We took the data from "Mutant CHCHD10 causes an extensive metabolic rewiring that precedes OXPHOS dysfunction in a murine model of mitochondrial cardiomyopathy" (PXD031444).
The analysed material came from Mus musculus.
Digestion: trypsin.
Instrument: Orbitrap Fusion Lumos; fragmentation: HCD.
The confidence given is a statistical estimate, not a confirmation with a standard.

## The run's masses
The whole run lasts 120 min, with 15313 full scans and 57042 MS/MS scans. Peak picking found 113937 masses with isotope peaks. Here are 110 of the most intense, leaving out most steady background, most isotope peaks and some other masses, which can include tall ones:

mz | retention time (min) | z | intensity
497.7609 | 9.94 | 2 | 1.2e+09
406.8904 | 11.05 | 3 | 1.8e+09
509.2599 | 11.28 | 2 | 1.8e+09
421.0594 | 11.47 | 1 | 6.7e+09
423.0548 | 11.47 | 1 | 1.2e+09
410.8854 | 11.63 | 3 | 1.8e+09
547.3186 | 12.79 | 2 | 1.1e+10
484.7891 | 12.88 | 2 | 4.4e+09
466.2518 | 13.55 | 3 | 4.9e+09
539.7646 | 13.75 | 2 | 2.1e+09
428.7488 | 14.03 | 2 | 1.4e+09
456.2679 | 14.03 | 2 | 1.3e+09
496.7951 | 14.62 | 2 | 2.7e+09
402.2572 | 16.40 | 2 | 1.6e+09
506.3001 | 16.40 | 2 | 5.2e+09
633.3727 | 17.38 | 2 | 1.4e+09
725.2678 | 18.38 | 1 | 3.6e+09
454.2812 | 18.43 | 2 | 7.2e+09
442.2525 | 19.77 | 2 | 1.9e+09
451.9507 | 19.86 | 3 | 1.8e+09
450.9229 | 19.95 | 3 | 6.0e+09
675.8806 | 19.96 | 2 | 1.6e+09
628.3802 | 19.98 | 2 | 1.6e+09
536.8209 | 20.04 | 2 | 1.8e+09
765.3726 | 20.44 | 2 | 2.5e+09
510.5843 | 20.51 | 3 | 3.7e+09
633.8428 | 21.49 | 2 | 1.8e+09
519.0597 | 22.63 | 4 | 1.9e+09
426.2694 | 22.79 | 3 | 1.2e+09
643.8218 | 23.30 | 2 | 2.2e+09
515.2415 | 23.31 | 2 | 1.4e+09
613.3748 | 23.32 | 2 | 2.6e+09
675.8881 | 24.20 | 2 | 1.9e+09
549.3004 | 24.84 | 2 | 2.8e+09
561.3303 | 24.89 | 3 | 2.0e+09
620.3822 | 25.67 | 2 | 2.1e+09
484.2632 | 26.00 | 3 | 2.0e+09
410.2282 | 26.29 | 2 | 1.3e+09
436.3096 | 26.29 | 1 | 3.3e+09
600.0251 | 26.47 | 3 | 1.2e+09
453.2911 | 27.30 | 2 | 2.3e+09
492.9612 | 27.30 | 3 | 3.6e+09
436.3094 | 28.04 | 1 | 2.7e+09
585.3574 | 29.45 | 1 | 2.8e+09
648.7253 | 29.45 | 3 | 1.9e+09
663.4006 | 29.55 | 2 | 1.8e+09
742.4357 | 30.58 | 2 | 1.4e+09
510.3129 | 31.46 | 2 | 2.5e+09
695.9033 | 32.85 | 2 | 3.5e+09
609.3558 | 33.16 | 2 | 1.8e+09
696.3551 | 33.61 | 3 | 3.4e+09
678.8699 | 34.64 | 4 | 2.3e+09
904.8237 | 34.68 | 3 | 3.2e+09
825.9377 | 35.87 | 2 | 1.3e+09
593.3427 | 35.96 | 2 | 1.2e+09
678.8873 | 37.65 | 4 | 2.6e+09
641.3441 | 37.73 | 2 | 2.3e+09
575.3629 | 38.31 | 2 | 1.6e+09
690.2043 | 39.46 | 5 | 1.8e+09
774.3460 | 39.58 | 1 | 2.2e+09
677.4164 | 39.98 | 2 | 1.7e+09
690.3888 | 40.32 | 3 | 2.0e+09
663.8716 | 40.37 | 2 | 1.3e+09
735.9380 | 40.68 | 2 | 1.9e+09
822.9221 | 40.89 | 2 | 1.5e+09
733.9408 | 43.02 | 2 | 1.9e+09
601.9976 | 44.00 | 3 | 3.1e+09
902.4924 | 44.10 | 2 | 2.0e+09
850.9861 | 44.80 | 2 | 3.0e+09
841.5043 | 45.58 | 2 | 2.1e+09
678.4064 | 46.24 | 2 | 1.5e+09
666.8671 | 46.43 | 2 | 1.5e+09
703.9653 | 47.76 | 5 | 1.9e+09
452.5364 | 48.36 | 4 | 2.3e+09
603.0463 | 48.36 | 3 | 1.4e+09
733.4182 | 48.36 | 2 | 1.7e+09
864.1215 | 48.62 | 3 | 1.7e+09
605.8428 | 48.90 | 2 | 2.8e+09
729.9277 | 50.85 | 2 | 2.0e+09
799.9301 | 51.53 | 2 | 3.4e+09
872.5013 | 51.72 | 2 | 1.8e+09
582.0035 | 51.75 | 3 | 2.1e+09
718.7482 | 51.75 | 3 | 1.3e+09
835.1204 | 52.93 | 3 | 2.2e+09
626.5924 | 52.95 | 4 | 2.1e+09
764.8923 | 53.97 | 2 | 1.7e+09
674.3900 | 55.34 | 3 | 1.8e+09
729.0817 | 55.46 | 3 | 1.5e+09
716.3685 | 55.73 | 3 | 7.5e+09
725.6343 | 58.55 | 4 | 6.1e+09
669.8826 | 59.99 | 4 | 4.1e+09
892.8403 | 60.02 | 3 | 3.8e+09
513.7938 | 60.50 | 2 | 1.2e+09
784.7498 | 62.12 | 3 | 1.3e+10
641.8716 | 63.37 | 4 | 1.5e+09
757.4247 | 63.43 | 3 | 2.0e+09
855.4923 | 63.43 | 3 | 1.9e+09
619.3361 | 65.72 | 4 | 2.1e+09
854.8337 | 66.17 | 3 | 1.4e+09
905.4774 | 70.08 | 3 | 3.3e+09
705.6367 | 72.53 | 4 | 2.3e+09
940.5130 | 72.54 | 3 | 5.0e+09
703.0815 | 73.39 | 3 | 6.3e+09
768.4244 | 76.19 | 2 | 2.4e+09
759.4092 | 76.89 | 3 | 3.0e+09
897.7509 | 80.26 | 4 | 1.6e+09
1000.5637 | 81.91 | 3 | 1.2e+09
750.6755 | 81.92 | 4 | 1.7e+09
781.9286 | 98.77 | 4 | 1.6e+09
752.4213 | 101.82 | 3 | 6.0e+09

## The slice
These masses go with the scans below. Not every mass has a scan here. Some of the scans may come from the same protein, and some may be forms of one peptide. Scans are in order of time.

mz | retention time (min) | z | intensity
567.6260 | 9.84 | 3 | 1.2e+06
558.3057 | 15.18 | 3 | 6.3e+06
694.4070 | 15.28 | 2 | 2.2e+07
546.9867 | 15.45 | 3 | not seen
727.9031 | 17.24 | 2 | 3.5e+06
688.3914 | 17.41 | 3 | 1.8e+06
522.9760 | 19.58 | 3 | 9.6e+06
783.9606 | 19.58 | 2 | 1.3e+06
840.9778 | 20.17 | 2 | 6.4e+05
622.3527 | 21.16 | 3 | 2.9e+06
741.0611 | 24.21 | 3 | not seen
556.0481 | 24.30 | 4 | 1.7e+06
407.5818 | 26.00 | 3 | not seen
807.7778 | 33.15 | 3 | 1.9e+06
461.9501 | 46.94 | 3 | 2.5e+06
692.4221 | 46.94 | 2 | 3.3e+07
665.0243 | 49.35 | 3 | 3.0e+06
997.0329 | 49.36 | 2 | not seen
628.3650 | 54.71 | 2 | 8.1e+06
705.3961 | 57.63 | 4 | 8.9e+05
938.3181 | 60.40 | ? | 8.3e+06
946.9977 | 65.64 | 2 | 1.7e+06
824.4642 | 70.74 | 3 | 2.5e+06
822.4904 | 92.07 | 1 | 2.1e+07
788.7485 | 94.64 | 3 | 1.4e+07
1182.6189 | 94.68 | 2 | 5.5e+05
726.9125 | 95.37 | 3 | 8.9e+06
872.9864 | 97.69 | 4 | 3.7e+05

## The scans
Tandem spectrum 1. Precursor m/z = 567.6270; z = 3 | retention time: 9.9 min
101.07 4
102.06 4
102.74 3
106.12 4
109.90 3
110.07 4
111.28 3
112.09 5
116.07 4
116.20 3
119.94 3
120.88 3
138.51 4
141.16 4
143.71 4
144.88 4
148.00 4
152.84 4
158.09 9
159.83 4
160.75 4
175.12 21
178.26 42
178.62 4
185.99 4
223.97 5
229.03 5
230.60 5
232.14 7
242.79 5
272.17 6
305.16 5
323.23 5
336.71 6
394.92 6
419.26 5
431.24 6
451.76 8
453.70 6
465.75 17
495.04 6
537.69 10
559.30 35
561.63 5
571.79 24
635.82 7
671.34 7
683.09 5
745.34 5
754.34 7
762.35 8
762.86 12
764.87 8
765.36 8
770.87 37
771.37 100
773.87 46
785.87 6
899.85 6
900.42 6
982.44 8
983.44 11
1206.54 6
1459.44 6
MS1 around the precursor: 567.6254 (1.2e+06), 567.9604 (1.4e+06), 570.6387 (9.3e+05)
Best candidate: (tmtpro)-GGPREEPDQAQGR
Estimated confidence: secure
Other candidates: none in contention
From: Unconventional myosin-XVIIIa (Myo18a, A0A4Y5WWJ7)
Peaks accounted for: 771.37 (y7), 559.30 (y5), 571.79 (b8++), 175.12 (y1), 465.75 (b6++), 158.09 (y1-NH3), 671.34 (b10++), 754.34 (y7-NH3), 635.82 (b9++), 232.14 (y2), 900.42 (y8), 336.71 (b4++), 431.24 (y4), 561.63 (parent-H2O+++), 419.26 (b2), 112.09 (imm. R-NH3), 101.07 (imm. Q), 102.06 (imm. E)

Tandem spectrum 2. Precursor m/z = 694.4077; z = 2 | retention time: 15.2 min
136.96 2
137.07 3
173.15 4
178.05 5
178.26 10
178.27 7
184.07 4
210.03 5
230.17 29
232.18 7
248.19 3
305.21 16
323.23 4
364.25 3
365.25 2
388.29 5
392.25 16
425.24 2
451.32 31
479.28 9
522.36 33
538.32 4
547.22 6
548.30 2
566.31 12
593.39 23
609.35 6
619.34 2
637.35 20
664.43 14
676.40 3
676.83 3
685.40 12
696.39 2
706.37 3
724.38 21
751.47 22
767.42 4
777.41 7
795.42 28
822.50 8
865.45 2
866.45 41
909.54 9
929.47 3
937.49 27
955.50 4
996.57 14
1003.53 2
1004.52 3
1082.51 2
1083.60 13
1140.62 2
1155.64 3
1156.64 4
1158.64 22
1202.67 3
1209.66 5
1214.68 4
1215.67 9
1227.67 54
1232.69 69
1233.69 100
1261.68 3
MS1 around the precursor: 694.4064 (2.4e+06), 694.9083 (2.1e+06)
Best candidate: (tmtpro)-SSSASVGGK(tmtpro)
Estimated confidence: uncertain
Other candidates: (tmtpro)-SSSSAVGGK(tmtpro) (outside chance)
The peaks leave doubt about the order of one residue pair.
Fragments explained for the first candidate: 451.32 (y1), 937.49 (b8), 751.47 (y5), 724.38 (b5), 637.35 (b4), 305.21 (tag ion), 392.25 (b1), 996.57 (y8), 664.43 (y4), 566.31 (b3), 685.40 (parent-H2O++), 479.28 (b2), 909.54 (y7), 822.50 (y6), 609.35 (a4), 538.32 (a3), 364.25 (a1), 706.37 (b5-H2O), 619.34 (b4-H2O), 696.39 (a5), 548.30 (b3-H2O)

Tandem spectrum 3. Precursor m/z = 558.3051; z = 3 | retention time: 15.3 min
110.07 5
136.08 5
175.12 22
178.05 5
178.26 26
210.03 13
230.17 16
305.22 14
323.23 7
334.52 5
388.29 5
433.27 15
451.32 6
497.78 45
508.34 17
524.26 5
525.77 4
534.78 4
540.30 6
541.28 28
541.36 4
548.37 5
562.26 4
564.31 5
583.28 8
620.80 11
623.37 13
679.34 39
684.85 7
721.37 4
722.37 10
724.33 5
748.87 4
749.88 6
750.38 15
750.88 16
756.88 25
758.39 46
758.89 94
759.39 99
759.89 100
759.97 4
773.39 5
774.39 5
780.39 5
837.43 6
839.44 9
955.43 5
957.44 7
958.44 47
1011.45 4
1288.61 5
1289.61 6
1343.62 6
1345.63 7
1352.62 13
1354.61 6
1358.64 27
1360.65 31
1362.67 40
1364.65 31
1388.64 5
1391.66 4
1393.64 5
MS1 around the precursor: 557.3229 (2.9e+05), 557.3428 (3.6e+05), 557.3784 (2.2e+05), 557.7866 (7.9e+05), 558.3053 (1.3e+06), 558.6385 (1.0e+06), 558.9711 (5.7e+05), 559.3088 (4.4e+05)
Best candidate: (tmtpro)-QMDTNRDGK(tmtpro)
Estimated confidence: probable
Other candidates: none in contention
From: Neurocalcin-delta (Ncald, Q91X97)
Peaks accounted for: 497.78 (y6++), 679.34 (b3), 508.34 (y2), 433.27 (b1), 305.22 (tag ion), 623.37 (y3), 583.28 (b7++), 451.32 (y1), 564.31 (b2), 780.39 (b4), 525.77 (b6++)

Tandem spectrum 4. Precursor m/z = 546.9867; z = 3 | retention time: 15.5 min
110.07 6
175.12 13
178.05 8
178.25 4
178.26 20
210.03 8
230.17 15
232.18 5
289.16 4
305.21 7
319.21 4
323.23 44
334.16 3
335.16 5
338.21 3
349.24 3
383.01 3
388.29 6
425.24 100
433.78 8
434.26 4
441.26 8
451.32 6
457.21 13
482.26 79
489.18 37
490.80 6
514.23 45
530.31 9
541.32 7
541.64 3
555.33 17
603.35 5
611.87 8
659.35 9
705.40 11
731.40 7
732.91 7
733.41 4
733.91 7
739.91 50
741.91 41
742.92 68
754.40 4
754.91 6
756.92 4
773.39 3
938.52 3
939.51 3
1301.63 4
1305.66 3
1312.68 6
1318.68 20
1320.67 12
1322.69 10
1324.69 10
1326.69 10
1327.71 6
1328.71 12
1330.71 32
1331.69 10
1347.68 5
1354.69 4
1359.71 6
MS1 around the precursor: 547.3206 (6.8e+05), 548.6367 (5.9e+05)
Best candidate: (tmtpro)-EK(tmtpro)NEIQNR
Estimated confidence: probable
Other candidates: none in contention
From: Unconventional myosin-XVIIIa (Myo18a, A0A4Y5WWJ7)
Peaks accounted for: 555.33 (b4++), 175.12 (y1), 659.35 (y5), 530.31 (y4), 611.87 (b5++), 433.78 (b2++), 305.21 (tag ion), 732.91 (b7++), 490.80 (b3++), 603.35 (y7++), 434.26 (b1), 289.16 (y2), 773.39 (y6)

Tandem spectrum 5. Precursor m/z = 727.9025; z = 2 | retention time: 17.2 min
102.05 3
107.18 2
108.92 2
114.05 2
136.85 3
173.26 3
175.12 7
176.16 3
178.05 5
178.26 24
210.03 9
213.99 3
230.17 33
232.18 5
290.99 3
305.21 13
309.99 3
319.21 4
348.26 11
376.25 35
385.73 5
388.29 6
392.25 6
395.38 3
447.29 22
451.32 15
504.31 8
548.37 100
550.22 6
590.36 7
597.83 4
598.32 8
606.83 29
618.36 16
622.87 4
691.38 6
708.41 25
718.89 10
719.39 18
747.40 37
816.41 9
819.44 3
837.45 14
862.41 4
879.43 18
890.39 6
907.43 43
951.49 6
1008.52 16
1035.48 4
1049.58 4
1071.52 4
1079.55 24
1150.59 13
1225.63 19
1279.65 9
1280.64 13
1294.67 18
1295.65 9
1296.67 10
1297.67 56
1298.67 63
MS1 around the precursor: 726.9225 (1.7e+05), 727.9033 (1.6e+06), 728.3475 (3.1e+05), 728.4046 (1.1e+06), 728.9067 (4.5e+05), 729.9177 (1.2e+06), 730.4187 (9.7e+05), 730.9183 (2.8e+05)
Best candidate: (tmtpro)-AAGNEC(cam)PK(tmtpro)
Estimated confidence: secure
Other candidates: none in contention
From: Mannan-binding lectin serine protease 1 (Masp1, P98064)
Peaks accounted for: 548.37 (y2), 907.43 (b6), 747.40 (b5), 376.25 (b1), 708.41 (y3), 1079.55 (y7), 447.29 (b2), 879.43 (a6), 719.39 (parent-NH3++), 1008.52 (y6), 618.36 (b4), 451.32 (y1), 837.45 (y4), 305.21 (tag ion), 348.26 (a1), 718.89 (parent-H2O++), 504.31 (b3), 590.36 (a4), 691.38 (y3-NH3), 951.49 (y5), 819.44 (y4-H2O), 102.05 (imm. E)

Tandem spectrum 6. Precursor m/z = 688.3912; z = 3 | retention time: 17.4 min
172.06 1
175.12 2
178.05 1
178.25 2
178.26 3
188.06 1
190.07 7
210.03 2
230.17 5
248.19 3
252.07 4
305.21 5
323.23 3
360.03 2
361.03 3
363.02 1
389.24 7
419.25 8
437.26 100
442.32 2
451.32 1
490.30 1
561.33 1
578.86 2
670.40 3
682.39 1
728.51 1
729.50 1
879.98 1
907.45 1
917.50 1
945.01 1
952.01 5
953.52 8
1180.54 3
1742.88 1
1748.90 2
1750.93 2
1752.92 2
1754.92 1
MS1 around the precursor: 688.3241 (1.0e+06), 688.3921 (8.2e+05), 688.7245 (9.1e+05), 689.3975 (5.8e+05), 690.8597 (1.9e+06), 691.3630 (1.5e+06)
Best candidate: (tmtpro)-GGAASGSDSADK(tmtpro)K(tmtpro)
Estimated confidence: probable
Other candidates: none in contention
From: Peptidyl-prolyl cis-trans isomerase NIMA-interacting 4 (Pin4, Q9CWW6)
Peaks accounted for: 305.21 (tag ion), 1180.54 (b11), 442.32 (y2++), 578.86 (y5++), 907.45 (b8), 451.32 (y1), 682.39 (parent-H2O+++), 490.30 (b3), 561.33 (b4)

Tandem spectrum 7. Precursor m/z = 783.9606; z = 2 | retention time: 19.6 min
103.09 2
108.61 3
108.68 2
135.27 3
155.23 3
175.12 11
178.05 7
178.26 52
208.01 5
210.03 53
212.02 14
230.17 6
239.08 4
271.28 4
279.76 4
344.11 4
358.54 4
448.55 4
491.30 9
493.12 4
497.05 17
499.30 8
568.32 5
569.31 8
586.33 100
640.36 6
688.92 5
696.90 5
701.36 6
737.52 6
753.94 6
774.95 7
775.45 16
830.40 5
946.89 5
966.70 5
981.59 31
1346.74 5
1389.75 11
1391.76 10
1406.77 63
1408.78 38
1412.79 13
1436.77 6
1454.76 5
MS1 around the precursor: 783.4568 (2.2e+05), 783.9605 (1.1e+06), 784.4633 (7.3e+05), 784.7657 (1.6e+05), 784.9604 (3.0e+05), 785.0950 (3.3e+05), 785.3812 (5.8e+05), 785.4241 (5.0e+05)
Best candidate: (tmtpro)-K(tmtpro)EDSPNLR
Estimated confidence: secure
Other candidates: none in contention
From: Glutathione S-transferase omega-1 (Gsto1, O09131)
Peaks accounted for: 586.33 (y5), 981.59 (b3), 775.45 (parent-NH3++), 175.12 (y1), 499.30 (y4), 569.31 (y5-NH3), 774.95 (parent-H2O++), 640.36 (b6++), 737.52 (b1), 701.36 (y6), 830.40 (y7), 568.32 (y5-H2O), 696.90 (b7++)

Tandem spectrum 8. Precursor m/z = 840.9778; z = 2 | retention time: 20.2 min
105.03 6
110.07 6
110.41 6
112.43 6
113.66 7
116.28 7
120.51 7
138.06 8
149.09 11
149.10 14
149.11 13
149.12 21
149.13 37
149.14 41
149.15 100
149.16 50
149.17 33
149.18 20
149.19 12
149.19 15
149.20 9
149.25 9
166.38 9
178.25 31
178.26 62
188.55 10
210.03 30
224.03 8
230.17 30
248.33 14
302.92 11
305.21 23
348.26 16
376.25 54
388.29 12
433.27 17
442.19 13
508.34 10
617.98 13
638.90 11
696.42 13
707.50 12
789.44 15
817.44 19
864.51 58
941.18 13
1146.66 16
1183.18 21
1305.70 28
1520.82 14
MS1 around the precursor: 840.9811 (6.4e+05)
Best candidate: (tmtpro)-APSQEPASTGK(tmtpro)
Estimated confidence: uncertain
Other candidates: none in contention
From: Unconventional myosin-XVIIIa (Myo18a, A0A4Y5WWJ7), if the peptide is right
Peaks accounted for: 864.51 (y6), 376.25 (b1), 1305.70 (y10), 305.21 (tag ion), 817.44 (b5), 348.26 (a1), 789.44 (a5), 696.42 (y4), 508.34 (y2)

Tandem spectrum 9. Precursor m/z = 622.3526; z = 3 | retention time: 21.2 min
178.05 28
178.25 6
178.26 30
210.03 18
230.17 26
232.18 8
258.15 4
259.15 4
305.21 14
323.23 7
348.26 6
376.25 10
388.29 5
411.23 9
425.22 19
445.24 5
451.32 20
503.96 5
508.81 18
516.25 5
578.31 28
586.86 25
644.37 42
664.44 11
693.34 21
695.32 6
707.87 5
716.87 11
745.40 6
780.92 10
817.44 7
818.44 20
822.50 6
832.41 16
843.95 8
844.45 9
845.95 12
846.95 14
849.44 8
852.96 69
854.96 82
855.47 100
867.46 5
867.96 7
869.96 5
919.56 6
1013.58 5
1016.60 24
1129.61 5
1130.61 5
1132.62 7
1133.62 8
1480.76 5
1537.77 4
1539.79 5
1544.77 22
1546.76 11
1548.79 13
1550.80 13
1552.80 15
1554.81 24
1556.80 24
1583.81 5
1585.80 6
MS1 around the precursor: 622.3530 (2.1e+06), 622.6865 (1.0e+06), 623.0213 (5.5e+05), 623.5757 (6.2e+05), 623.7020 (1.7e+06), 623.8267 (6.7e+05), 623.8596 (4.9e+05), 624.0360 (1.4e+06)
Best candidate: (tmtpro)-ASN(deam)DRPPGTGGVK(tmtpro)
Estimated confidence: secure
Other candidates: none in contention
From: Adenylosuccinate synthetase isozyme 1 (Adss1, P28650)
Peaks accounted for: 644.37 (y10++), 578.31 (b3), 586.86 (y9++), 1016.60 (y8), 693.34 (b4), 451.32 (y1), 425.22 (b5++), 508.81 (y8++), 832.41 (b5-NH3), 305.21 (tag ion), 664.44 (y4), 376.25 (b1), 849.44 (b5), 919.56 (y7), 348.26 (a1), 745.40 (y12++), 822.50 (y6), 707.87 (b12++)

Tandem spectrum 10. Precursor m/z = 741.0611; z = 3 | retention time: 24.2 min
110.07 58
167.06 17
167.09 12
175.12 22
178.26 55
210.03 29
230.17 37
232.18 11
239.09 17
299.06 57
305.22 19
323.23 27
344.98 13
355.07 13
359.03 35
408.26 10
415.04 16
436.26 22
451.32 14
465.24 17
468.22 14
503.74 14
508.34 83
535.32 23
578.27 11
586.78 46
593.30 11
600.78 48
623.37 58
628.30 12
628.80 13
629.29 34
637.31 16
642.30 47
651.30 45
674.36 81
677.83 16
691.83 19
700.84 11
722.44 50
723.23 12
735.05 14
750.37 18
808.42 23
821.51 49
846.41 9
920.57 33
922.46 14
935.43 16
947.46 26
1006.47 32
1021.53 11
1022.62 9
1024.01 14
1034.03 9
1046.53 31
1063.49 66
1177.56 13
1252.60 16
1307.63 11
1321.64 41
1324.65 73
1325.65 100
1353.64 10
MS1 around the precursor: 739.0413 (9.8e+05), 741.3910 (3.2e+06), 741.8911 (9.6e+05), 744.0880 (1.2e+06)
Best candidate: (tmtpro)-C(cam)QGGNNAGHTVVVDGK(tmtpro)
Estimated confidence: secure
Other candidates: none in contention
From: Adenylosuccinate synthetase isozyme 1 (Adss1, P28650)
Peaks accounted for: 508.34 (y2), 1063.49 (b8), 110.07 (imm. H), 623.37 (y3), 722.44 (y4), 821.51 (y5), 600.78 (b9++), 642.30 (b10-H2O++), 651.30 (b10++), 920.57 (y6), 1006.47 (b7), 305.22 (tag ion), 691.83 (b11-H2O++), 750.37 (b12++), 465.24 (b1), 935.43 (b6), 735.05 (parent-H2O+++), 451.32 (y1), 700.84 (b11++), 593.30 (b2)
Further peaks fit a co-eluting peptide: (tmtpro)-MVTGDNVNTAR (2+, m/z 741.39): 175.12 (y1), 535.32 (b2), 674.36 (y6), 808.42 (b5), 846.41 (y8), 922.46 (b6), 947.46 (y9), 1021.53 (b7)

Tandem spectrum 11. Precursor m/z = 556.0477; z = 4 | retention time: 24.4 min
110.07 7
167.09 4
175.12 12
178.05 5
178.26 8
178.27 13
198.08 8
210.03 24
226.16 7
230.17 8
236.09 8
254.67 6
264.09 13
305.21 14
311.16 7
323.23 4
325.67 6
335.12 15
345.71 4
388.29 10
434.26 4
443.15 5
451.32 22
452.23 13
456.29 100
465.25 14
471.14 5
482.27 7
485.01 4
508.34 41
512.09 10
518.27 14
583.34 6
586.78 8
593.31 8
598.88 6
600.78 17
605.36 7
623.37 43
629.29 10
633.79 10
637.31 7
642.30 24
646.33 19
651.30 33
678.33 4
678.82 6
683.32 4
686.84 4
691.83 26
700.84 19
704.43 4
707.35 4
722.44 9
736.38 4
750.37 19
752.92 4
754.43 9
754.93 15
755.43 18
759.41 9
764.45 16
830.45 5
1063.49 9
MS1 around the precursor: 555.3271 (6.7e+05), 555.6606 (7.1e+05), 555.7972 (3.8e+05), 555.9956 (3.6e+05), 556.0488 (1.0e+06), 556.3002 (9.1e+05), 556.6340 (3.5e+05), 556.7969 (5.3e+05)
The same neutral mass as scan 10, at another charge and at about the same time. Shared peaks include scan 10's b9++, b10++, b11++, b12++, y1, y2, y3 and y4.
Best candidate: (tmtpro)-C(cam)QGGNNAGHTVVVDGK(tmtpro)
Estimated confidence: secure
Other candidates: none in contention
From: Adenylosuccinate synthetase isozyme 1 (Adss1, P28650)
Peaks accounted for: 623.37 (y3), 508.34 (y2), 651.30 (b10++), 691.83 (b11-H2O++), 642.30 (b10-H2O++), 451.32 (y1), 700.84 (b11++), 750.37 (b12++), 600.78 (b9++), 305.21 (tag ion), 465.25 (b1), 1063.49 (b8), 722.44 (y4), 593.31 (b2), 605.36 (y3-H2O), 110.07 (imm. H), 226.16 (y1++), 254.67 (y2++), 704.43 (y4-H2O), 707.35 (b4)

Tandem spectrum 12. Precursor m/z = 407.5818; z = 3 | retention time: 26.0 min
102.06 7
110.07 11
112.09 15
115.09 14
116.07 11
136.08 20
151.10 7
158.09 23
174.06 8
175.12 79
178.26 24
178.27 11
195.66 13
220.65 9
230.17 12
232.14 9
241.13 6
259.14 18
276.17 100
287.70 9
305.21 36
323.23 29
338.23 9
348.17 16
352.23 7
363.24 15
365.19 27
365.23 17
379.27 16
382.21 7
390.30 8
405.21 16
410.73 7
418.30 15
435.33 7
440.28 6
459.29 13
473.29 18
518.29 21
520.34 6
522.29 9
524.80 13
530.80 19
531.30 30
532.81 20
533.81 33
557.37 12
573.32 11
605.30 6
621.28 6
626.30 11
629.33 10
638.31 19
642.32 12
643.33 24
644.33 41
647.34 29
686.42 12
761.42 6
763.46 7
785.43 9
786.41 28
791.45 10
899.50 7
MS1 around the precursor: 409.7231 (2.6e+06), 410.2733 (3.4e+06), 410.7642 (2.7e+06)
Best candidate: (tmtpro)-IRELETR
Estimated confidence: secure
Other candidates: none in contention
From: Unconventional myosin-XVIIIa (Myo18a, A0A4Y5WWJ7) (or a close relative)
Peaks accounted for: 276.17 (y2), 175.12 (y1), 305.21 (tag ion), 647.34 (y5), 786.41 (y6-NH3), 158.09 (y1-NH3), 518.29 (y4), 473.29 (b5++), 259.14 (y2-NH3), 405.21 (y3), 112.09 (imm. R-NH3), 418.30 (b1), 557.37 (b2-NH3), 686.42 (b3-NH3), 629.33 (y5-H2O), 287.70 (b2++), 785.43 (y6-H2O), 390.30 (a1), 352.23 (b3++), 102.06 (imm. E)

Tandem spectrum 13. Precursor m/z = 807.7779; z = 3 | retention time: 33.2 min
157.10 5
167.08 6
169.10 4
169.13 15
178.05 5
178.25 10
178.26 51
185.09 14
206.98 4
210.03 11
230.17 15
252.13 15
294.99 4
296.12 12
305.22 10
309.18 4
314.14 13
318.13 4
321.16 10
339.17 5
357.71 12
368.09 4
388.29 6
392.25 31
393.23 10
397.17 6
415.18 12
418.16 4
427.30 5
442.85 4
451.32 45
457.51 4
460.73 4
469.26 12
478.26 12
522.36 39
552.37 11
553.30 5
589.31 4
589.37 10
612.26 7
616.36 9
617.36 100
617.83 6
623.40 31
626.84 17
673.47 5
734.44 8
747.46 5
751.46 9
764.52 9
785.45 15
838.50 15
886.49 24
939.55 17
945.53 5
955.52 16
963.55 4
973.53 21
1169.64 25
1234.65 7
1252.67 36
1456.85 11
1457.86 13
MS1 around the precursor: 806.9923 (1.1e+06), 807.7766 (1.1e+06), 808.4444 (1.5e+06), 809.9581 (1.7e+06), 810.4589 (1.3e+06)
Best candidate: (tmtpro)-SPQPATSPVPSETSQTAK(tmtpro)
Estimated confidence: secure
Other candidates: none in contention
From: Unconventional myosin-XVIIIa (Myo18a, A0A4Y5WWJ7)
Peaks accounted for: 617.36 (b3), 451.32 (y1), 522.36 (y2), 1252.67 (y9), 392.25 (b1), 623.40 (y3), 1169.64 (b9), 886.49 (b6), 973.53 (b7), 626.84 (y9++), 939.55 (y6), 955.52 (b7-H2O), 785.45 (b5), 838.50 (y5), 185.09 (SP internal), 314.14 (PSE internal), 296.12 (PSE-H2O internal), 415.18 (PSET internal), 305.22 (tag ion), 589.37 (a3), 751.46 (y4), 734.44 (y4-NH3), 1234.65 (y9-H2O), 167.08 (SP-H2O internal), 617.83 (y9-H2O++), 157.10 (SP-CO internal), 945.53 (a7), 553.30 (PATSPV internal), 318.13 (SET internal), 169.10 (PA internal)

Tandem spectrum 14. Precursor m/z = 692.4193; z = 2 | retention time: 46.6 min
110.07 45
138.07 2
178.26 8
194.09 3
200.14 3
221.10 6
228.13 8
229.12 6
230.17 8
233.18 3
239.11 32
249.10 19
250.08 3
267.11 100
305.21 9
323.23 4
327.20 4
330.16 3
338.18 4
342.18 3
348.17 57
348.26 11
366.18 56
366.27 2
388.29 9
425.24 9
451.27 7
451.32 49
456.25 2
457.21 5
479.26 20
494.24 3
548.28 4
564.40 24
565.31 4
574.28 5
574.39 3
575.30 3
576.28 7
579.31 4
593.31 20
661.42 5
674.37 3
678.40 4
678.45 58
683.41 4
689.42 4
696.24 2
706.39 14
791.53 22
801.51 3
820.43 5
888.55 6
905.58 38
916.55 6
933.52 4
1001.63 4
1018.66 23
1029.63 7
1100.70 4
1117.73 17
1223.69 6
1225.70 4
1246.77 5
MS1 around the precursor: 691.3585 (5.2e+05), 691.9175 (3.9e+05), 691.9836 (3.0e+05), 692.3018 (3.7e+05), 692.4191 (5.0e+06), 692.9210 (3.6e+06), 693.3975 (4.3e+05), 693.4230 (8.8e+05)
Best candidate: HEVININLK(tmtpro)
Estimated confidence: secure
Other candidates: none in contention
From: Glutathione S-transferase omega-1 (Gsto1, O09131) (or a close relative)
Peaks accounted for: 267.11 (b2), 678.45 (y3), 348.17 (b3-H2O), 366.18 (b3), 451.32 (y1), 110.07 (imm. H), 905.58 (y5), 239.11 (a2), 564.40 (y2), 1018.66 (y6), 791.53 (y4), 593.31 (b5), 479.26 (b4), 249.10 (b2-H2O), 1117.73 (y7), 706.39 (b6), 305.21 (tag ion), 228.13 (IN internal), 576.28 (b5-NH3), 451.27 (a4), 888.55 (y5-NH3), 229.12 (EV internal), 820.43 (b7), 661.42 (y3-NH3), 1246.77 (y8), 327.20 (VIN internal), 338.18 (a3), 1001.63 (y6-NH3), 933.52 (b8), 683.41 (parent-H2O++), 565.31 (a5), 678.40 (a6), 1100.70 (y7-NH3), 200.14 (IN-CO internal), 342.18 (NIN internal), 575.30 (b5-H2O), 456.25 (EVIN internal)

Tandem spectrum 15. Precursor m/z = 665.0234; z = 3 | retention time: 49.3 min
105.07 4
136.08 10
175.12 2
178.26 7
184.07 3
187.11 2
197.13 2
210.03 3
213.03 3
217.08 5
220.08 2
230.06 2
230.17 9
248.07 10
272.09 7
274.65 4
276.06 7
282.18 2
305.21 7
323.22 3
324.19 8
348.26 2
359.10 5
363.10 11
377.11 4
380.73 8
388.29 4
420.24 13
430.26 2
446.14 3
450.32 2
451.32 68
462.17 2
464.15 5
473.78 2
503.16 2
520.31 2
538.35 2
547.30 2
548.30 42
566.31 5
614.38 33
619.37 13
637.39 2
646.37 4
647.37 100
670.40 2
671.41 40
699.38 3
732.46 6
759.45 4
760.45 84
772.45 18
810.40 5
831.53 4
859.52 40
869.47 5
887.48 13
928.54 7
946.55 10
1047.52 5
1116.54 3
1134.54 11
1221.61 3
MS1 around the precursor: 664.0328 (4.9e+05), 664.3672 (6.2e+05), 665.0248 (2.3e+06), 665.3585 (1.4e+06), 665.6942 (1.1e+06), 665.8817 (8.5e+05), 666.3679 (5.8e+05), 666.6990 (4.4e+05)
Best candidate: (tmtpro)-DQVLVSC(cam)DTGYK(tmtpro)
Estimated confidence: secure
Other candidates: none in contention
From: Mannan-binding lectin serine protease 1 (Masp1, P98064)
Peaks accounted for: 647.37 (b3), 760.45 (b4), 451.32 (y1), 548.30 (b2), 671.41 (y3), 859.52 (b5), 614.38 (y2), 772.45 (y4), 420.24 (b1), 887.48 (y5), 619.37 (a3), 1134.54 (y7), 363.10 (SC(cam)D internal), 248.07 (SC(cam) internal), 136.08 (imm. Y), 946.55 (b6), 305.21 (tag ion), 276.06 (C(cam)D internal), 928.54 (b6-H2O), 732.46 (a4), 217.08 (DT internal), 1047.52 (y6), 869.47 (y5-H2O), 359.10 (C(cam)DT-H2O internal), 464.15 (SC(cam)DT internal), 377.11 (C(cam)DT internal), 831.53 (a5), 1116.54 (y7-H2O), 1221.61 (b8), 520.31 (a2), 187.11 (VS internal), 230.06 (SC(cam)-H2O internal), 462.17 (VSC(cam)D internal), 220.08 (SC(cam)-CO internal)

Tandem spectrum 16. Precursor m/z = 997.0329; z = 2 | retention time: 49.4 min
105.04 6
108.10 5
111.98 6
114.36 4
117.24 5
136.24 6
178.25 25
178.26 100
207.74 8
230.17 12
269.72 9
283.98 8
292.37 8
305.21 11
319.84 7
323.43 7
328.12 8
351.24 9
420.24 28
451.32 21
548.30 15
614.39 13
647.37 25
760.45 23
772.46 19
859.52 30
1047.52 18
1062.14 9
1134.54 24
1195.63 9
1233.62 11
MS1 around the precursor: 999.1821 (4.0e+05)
The same neutral mass as scan 15, at another charge and at about the same time. Shared peaks include scan 15's b3, b4, b5, y1, y2, y4, y6 and y7.
Best candidate: (tmtpro)-DQVLVSC(cam)DTGYK(tmtpro)
Estimated confidence: secure
Other candidates: none in contention
From: Mannan-binding lectin serine protease 1 (Masp1, P98064)
Peaks accounted for: 859.52 (b5), 420.24 (b1), 647.37 (b3), 1134.54 (y7), 760.45 (b4), 451.32 (y1), 772.46 (y4), 1047.52 (y6), 548.30 (b2), 614.39 (y2), 1233.62 (y8), 305.21 (tag ion)

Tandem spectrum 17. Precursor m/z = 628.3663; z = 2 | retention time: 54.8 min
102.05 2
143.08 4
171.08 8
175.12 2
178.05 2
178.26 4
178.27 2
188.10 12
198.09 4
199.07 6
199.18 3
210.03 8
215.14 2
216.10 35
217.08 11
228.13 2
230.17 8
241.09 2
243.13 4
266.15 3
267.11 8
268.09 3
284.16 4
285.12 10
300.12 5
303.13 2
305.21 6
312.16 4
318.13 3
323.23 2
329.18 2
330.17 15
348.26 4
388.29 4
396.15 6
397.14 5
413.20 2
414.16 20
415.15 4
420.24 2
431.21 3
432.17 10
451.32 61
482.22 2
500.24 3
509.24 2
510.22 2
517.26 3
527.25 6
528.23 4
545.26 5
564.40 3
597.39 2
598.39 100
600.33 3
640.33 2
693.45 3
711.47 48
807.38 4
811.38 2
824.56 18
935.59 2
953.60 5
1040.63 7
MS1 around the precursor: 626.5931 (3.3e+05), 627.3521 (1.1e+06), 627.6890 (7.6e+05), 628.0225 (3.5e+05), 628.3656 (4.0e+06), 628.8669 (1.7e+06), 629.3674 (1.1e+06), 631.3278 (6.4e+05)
Best candidate: NTSELLFK(tmtpro)
Estimated confidence: secure
Other candidates: none in contention
From: Oxidoreductase NAD-binding domain-containing protein 1 (Oxnad1, Q8VE38)
Peaks accounted for: 598.39 (y2), 451.32 (y1), 711.47 (y3), 216.10 (b2), 414.16 (b4-H2O), 824.56 (y4), 330.17 (SEL internal), 188.10 (a2), 217.08 (SE internal), 432.17 (b4), 285.12 (b3-H2O), 1040.63 (y6), 527.25 (b5-H2O), 305.21 (tag ion), 199.07 (b2-NH3), 953.60 (y5), 545.26 (b5), 300.12 (TSE-H2O internal), 415.15 (b4-NH3), 312.16 (SEL-H2O internal), 198.09 (b2-H2O), 243.13 (EL internal), 528.23 (b5-NH3), 517.26 (a5), 318.13 (TSE internal), 431.21 (TSEL internal), 215.14 (EL-CO internal), 303.13 (b3), 640.33 (b6-H2O), 935.59 (y5-H2O), 102.05 (imm. E)

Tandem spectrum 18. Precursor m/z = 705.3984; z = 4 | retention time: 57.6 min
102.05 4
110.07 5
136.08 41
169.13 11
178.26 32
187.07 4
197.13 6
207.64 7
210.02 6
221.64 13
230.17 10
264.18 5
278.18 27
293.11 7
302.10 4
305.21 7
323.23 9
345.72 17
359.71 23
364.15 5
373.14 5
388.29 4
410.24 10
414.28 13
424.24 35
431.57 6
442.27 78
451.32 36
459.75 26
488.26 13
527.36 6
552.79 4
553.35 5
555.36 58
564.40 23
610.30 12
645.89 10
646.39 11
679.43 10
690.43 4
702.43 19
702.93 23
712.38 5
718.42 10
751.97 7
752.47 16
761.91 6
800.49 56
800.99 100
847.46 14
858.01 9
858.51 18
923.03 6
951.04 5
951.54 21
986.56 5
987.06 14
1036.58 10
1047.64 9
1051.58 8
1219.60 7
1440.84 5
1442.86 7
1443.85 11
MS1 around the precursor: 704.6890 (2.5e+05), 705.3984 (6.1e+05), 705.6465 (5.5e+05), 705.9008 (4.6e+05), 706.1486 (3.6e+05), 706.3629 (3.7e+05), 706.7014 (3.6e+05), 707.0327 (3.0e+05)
Best candidate: (tmtpro)-HLYEAGEDPVLSRPATVDLK(tmtpro)
Estimated confidence: secure
Other candidates: none in contention
From: Epididymis-specific alpha-mannosidase (Man2b2, O54782)
Peaks accounted for: 800.99 (y12++ isotope), 442.27 (b1), 555.36 (b2), 800.49 (y12++), 136.08 (imm. Y), 451.32 (y1), 424.24 (b4++), 278.18 (b2++), 459.75 (b5++), 702.93 (y10++ isotope), 359.71 (b3++), 564.40 (y2), 702.43 (y10++), 847.46 (b4), 221.64 (b1++), 488.26 (b6++), 414.28 (a1), 610.30 (b8++), 169.13 (PV-CO internal), 646.39 (y9++ isotope), 645.89 (y9++), 718.42 (b3), 679.43 (y3), 1047.64 (y7), 858.01 (y13++), 1219.60 (b8), 293.11 (YE internal), 751.97 (y11++), 305.21 (tag ion), 527.36 (a2), 197.13 (PV internal), 951.04 (y15++), 553.35 (PVLSR internal), 364.15 (YEA internal), 110.07 (imm. H), 986.56 (y16++), 373.14 (AGED internal), 690.43 (a3), 302.10 (GED internal), 552.79 (b7++), 187.07 (GE internal), 102.05 (imm. E)

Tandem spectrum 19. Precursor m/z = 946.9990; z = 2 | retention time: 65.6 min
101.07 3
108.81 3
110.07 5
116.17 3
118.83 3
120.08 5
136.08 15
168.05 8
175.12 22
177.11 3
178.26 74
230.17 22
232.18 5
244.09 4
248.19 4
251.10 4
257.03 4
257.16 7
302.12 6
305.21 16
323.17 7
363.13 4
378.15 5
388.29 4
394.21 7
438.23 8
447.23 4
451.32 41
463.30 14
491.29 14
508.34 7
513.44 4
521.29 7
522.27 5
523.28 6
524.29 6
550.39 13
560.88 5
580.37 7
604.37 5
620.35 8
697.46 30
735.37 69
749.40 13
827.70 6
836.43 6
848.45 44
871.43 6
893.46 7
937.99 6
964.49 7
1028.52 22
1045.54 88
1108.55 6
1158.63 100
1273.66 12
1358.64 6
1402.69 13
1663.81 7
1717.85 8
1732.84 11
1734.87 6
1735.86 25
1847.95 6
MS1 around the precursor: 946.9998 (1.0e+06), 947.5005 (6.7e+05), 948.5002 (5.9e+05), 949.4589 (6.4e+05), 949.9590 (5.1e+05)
Best candidate: (tmtpro)-WEDLPPQAQSYVR
Estimated confidence: secure
Other candidates: none in contention
From: Adenylosuccinate synthetase isozyme 1 (Adss1, P28650)
Peaks accounted for: 1158.63 (y10), 1045.54 (y9), 735.37 (b3), 848.45 (b4), 1028.52 (y9-NH3), 175.12 (y1), 305.21 (tag ion), 136.08 (imm. Y), 463.30 (a1), 491.29 (b1), 1402.69 (y12), 1273.66 (y11), 394.21 (PPQA internal), 257.16 (y2-NH3), 323.17 (PPQ internal), 937.99 (parent-H2O++), 524.29 (y4), 523.28 (y9++), 522.27 (PPQAQ internal), 251.10 (SY internal), 101.07 (imm. Q)
Further peaks fit a co-eluting peptide: (tmtpro)-TDVESGASGYSVTGGGDQGIFVK(tmtpro) (3+, m/z 947.16): 451.32 (y1), 521.29 (b2), 550.39 (y2), 697.46 (y3), 749.40 (b4), 836.43 (b5), 893.46 (b6), 964.49 (b7), 1108.55 (b9), 1358.64 (b11)

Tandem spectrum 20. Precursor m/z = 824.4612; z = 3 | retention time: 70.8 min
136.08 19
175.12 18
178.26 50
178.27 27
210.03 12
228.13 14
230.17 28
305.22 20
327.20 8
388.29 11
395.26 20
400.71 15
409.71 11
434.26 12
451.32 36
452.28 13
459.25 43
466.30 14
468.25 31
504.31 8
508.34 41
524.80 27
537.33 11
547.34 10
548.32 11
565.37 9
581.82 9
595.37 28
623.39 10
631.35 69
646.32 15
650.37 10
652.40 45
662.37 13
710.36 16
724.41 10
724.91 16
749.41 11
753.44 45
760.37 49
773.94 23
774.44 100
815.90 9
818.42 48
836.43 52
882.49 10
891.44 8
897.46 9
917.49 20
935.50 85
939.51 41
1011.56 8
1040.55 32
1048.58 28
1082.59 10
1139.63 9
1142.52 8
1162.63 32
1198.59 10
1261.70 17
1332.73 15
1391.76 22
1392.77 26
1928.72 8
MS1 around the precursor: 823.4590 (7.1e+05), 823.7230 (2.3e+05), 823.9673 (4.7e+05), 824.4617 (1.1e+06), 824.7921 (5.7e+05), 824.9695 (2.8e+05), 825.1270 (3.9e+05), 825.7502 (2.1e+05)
Best candidate: (tmtpro)-EIDSSVLNVAVTGETGSGK(tmtpro)
Estimated confidence: probable
Other candidates: none in contention
From: Interferon-inducible GTPase 1 (Iigp1, Q9QZ85)
Peaks accounted for: 935.50 (b6), 836.43 (b5), 818.42 (b5-H2O), 652.40 (y4), 753.44 (y5), 508.34 (y2), 939.51 (y7), 451.32 (y1), 1040.55 (y8), 1162.63 (b8), 595.37 (y3), 1048.58 (b7), 917.49 (b6-H2O), 305.22 (tag ion), 1261.70 (b9), 1332.73 (b10), 228.13 (LN internal), 662.37 (b3), 434.26 (b1), 749.41 (b4), 882.49 (y6), 547.34 (b2), 1139.63 (y9), 327.20 (VLN internal)

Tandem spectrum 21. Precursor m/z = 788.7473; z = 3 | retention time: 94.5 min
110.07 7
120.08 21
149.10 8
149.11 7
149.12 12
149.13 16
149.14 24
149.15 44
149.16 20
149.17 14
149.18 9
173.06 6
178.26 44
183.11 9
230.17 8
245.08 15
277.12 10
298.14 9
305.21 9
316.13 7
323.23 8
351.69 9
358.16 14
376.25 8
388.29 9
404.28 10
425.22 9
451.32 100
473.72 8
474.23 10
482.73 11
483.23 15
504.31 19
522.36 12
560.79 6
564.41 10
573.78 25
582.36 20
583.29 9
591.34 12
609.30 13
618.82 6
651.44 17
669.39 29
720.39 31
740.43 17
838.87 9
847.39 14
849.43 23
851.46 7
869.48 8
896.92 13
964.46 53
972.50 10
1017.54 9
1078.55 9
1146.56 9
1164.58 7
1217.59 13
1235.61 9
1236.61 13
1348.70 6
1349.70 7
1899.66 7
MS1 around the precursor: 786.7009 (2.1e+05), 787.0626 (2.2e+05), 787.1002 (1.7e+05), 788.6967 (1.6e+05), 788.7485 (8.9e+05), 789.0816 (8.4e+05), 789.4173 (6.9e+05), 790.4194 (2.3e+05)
Best candidate: (tmtpro)-AQSEEDLSALFEASMK(tmtpro)
Estimated confidence: secure
Other candidates: none in contention
From: Hydroxyacid-oxoacid transhydrogenase, mitochondrial (Adhfe1, Q8R0N6)
Peaks accounted for: 451.32 (y1), 964.46 (b6), 720.39 (b4), 669.39 (y3), 849.43 (b5), 120.08 (imm. F), 582.36 (y2), 504.31 (b2), 740.43 (y4), 245.08 (ED internal), 358.16 (EDL internal), 1236.61 (b9 isotope), 1217.59 (b9-H2O), 591.34 (b3), 277.12 (FE internal), 1235.61 (b9), 305.21 (tag ion), 1146.56 (b8-H2O), 869.48 (y5), 376.25 (b1), 1349.70 (b10 isotope), 1164.58 (b8), 851.46 (y5-H2O), 1348.70 (b10)

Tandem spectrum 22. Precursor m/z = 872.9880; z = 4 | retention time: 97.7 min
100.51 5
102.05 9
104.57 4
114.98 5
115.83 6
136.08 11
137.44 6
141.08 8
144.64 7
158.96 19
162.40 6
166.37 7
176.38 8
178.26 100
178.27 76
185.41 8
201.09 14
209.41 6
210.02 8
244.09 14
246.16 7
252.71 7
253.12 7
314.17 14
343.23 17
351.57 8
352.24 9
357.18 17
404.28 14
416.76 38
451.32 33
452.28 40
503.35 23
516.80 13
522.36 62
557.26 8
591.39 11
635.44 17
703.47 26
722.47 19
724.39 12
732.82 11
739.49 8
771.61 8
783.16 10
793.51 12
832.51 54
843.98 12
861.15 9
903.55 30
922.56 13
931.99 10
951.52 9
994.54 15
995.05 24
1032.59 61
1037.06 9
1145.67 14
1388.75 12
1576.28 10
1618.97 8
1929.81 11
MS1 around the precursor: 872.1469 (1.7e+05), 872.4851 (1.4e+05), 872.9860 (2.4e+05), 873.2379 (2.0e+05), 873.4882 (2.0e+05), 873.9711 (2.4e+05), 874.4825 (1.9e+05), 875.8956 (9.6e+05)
Best candidate: (tmtpro)-VVSLEAELQDISSQESK(tmtpro)DEASLAK(tmtpro)
Estimated confidence: secure
Other candidates: none in contention
From: Unconventional myosin-XVIIIa (Myo18a, A0A4Y5WWJ7)
Peaks accounted for: 522.36 (y2), 1032.59 (b7), 832.51 (b5), 451.32 (y1), 903.55 (b6), 703.47 (b4), 995.05 (y13++ isotope), 503.35 (b2), 722.47 (y4), 357.18 (LQD internal), 635.44 (y3), 994.54 (y13++), 404.28 (b1), 1145.67 (b8), 314.17 (LEA internal), 922.56 (y6), 1388.75 (b10), 793.51 (y5), 102.05 (imm. E)

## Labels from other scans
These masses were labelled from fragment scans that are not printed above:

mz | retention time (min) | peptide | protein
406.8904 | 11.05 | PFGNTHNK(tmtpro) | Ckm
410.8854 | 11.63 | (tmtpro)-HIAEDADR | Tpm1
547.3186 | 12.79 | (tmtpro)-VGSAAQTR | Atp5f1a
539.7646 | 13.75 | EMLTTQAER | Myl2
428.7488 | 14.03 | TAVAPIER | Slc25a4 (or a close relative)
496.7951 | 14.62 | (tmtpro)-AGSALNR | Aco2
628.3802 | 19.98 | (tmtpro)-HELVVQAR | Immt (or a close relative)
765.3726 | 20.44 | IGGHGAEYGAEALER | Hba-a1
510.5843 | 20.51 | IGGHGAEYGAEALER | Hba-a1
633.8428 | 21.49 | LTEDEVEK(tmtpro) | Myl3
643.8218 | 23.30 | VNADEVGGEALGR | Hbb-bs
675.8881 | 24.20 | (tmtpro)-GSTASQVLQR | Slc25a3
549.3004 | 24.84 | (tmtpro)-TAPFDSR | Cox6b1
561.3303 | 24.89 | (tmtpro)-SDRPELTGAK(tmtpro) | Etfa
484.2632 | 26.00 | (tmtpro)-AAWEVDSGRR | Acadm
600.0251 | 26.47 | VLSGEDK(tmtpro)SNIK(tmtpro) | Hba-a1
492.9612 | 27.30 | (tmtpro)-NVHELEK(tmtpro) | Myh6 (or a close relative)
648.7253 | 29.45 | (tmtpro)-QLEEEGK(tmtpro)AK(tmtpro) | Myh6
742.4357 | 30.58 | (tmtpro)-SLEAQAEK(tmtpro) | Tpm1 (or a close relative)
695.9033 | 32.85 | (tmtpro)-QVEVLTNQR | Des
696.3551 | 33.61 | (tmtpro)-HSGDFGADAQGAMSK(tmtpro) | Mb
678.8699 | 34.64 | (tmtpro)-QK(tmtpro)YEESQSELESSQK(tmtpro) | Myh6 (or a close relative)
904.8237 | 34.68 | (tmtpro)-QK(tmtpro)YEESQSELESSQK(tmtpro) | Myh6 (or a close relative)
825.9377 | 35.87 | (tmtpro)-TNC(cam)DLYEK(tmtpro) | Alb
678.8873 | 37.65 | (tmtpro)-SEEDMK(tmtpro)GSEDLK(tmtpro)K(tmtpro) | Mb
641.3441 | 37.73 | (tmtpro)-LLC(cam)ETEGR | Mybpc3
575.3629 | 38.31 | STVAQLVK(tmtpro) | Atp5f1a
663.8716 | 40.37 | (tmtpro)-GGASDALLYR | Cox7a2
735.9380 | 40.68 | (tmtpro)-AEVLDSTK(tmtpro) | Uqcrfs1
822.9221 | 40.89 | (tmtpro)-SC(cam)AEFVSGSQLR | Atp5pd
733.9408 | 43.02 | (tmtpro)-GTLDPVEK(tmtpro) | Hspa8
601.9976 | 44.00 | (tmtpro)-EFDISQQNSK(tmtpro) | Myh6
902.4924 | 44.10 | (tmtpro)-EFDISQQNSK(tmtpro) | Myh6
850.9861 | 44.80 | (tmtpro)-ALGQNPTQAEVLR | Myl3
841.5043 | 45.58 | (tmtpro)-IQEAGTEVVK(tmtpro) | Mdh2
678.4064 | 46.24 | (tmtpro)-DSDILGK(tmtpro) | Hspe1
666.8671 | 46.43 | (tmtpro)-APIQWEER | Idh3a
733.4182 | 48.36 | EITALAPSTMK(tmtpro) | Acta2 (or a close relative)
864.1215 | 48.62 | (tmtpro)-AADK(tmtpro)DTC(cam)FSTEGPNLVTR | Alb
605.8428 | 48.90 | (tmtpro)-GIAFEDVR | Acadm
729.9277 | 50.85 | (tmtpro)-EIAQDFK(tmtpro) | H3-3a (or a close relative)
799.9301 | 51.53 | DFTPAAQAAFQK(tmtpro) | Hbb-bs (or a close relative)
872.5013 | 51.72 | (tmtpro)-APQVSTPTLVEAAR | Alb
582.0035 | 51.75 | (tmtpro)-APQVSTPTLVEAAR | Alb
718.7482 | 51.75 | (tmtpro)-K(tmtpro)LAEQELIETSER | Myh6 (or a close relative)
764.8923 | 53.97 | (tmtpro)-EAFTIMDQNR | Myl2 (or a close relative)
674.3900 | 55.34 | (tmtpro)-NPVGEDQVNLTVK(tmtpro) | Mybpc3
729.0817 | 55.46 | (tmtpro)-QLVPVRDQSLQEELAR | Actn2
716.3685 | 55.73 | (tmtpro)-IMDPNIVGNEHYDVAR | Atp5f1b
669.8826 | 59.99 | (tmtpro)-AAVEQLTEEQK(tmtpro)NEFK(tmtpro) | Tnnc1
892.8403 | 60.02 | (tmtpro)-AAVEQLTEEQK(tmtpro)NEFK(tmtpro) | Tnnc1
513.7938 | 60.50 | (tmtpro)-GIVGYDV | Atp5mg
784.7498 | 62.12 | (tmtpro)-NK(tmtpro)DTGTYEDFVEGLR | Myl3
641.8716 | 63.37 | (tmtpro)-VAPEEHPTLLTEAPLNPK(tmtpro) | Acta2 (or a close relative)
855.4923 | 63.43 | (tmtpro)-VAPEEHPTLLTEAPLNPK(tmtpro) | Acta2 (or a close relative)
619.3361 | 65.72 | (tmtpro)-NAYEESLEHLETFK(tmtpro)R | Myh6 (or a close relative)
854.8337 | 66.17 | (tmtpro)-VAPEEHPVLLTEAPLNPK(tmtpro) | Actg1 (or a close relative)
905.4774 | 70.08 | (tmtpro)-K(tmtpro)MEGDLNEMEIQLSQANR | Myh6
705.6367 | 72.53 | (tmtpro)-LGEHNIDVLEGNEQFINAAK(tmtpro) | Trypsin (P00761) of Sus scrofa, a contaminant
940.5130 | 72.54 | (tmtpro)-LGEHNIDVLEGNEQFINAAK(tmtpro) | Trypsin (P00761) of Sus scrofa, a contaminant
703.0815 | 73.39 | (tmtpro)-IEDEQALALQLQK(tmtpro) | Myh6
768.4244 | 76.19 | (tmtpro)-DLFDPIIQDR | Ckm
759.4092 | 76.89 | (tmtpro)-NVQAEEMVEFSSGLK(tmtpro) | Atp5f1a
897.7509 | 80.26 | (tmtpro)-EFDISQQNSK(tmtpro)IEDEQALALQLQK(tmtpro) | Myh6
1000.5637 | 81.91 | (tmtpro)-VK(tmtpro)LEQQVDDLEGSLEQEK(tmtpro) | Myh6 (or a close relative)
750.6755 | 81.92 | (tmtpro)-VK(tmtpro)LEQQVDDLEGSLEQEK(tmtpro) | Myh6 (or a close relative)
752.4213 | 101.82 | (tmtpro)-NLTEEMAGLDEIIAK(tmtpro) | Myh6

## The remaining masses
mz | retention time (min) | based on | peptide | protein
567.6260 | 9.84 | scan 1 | (tmtpro)-GGPREEPDQAQGR | Myo18a
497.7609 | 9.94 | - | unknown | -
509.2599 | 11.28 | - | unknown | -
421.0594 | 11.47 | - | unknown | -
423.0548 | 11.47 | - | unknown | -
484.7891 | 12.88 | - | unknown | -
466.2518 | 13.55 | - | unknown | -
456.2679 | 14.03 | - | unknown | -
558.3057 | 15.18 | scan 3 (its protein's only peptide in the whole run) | (tmtpro)-QMDTNRDGK(tmtpro) | Ncald (rests on one peptide)
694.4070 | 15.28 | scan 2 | (tmtpro)-SSSASVGGK(tmtpro) (uncertain) | -
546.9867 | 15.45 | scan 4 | (tmtpro)-EK(tmtpro)NEIQNR | Myo18a
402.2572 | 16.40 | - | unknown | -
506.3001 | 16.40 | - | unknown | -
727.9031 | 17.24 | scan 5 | (tmtpro)-AAGNEC(cam)PK(tmtpro) | Masp1
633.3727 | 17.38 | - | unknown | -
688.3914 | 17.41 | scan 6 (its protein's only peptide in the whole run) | (tmtpro)-GGAASGSDSADK(tmtpro)K(tmtpro) | Pin4 (rests on one peptide)
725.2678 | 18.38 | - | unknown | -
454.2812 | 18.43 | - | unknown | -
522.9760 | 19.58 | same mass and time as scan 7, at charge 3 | (tmtpro)-K(tmtpro)EDSPNLR | Gsto1
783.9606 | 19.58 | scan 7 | (tmtpro)-K(tmtpro)EDSPNLR | Gsto1
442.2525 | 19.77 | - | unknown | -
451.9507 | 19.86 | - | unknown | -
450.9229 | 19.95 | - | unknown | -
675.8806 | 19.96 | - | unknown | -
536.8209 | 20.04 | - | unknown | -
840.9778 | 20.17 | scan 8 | (tmtpro)-APSQEPASTGK(tmtpro) (uncertain) | Myo18a, if the peptide is right
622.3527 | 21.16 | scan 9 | (tmtpro)-ASN(deam)DRPPGTGGVK(tmtpro) | Adss1
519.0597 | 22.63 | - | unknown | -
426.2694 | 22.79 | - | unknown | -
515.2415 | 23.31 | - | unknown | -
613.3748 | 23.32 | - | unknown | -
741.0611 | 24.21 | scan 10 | (tmtpro)-C(cam)QGGNNAGHTVVVDGK(tmtpro) | Adss1
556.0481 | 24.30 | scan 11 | (tmtpro)-C(cam)QGGNNAGHTVVVDGK(tmtpro) | Adss1
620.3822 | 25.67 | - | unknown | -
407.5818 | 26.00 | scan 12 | (tmtpro)-IRELETR | Myo18a (or a close relative)
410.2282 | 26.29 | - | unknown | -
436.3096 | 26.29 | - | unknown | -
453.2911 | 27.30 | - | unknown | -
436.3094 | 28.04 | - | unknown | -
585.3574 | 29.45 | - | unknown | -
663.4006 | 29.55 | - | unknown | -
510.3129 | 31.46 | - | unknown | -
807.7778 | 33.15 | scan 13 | (tmtpro)-SPQPATSPVPSETSQTAK(tmtpro) | Myo18a
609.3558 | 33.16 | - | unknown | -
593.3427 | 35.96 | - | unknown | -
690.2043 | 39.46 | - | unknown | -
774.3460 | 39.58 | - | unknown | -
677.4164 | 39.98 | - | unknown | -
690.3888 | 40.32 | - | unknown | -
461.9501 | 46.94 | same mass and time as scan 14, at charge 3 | HEVININLK(tmtpro) | Gsto1 (or a close relative)
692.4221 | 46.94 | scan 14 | HEVININLK(tmtpro) | Gsto1 (or a close relative)
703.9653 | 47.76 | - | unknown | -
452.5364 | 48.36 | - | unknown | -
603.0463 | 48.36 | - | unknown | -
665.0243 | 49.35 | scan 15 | (tmtpro)-DQVLVSC(cam)DTGYK(tmtpro) | Masp1
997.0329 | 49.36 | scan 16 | (tmtpro)-DQVLVSC(cam)DTGYK(tmtpro) | Masp1
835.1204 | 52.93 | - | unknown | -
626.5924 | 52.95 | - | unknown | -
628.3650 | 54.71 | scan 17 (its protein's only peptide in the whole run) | NTSELLFK(tmtpro) | Oxnad1 (rests on one peptide)
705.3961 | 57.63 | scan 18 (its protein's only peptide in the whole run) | (tmtpro)-HLYEAGEDPVLSRPATVDLK(tmtpro) | Man2b2 (rests on one peptide)
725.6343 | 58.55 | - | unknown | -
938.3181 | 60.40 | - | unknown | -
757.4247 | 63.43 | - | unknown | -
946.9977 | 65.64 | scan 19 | (tmtpro)-WEDLPPQAQSYVR | Adss1
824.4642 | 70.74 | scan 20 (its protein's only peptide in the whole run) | (tmtpro)-EIDSSVLNVAVTGETGSGK(tmtpro) | Iigp1 (rests on one peptide)
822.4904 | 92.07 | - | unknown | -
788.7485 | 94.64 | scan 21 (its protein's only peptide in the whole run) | (tmtpro)-AQSEEDLSALFEASMK(tmtpro) | Adhfe1 (rests on one peptide)
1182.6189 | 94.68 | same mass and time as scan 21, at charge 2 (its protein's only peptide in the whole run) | (tmtpro)-AQSEEDLSALFEASMK(tmtpro) | Adhfe1 (rests on one peptide)
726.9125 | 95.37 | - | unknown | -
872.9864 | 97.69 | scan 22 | (tmtpro)-VVSLEAELQDISSQESK(tmtpro)DEASLAK(tmtpro) | Myo18a
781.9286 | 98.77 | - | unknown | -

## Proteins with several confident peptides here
- Scans 1, 4, 12, 13 and 22: 5 peptides of Unconventional myosin-XVIIIa (Myo18a, A0A4Y5WWJ7). These scans cover residues 47-64, 1483-1506, 1707-1714, 1791-1797 and 2039-2051 of its 2409 residues. 1 of the peptides could also come from a close relative. Scan 8 may belong here too.
- Scans 5, 15 and 16: 2 peptides of Mannan-binding lectin serine protease 1 (Masp1, P98064). These scans cover residues 301-308 and 328-339 of its 704 residues.
- Scans 7 and 14: 2 peptides of Glutathione S-transferase omega-1 (Gsto1, O09131). These scans cover residues 49-57 and 136-143 of its 240 residues. 1 of the peptides could also come from a close relative.
- Scans 9, 10, 11 and 19: 3 peptides of Adenylosuccinate synthetase isozyme 1 (Adss1, P28650). These scans cover residues 6-18, 63-78 and 419-431 of its 457 residues.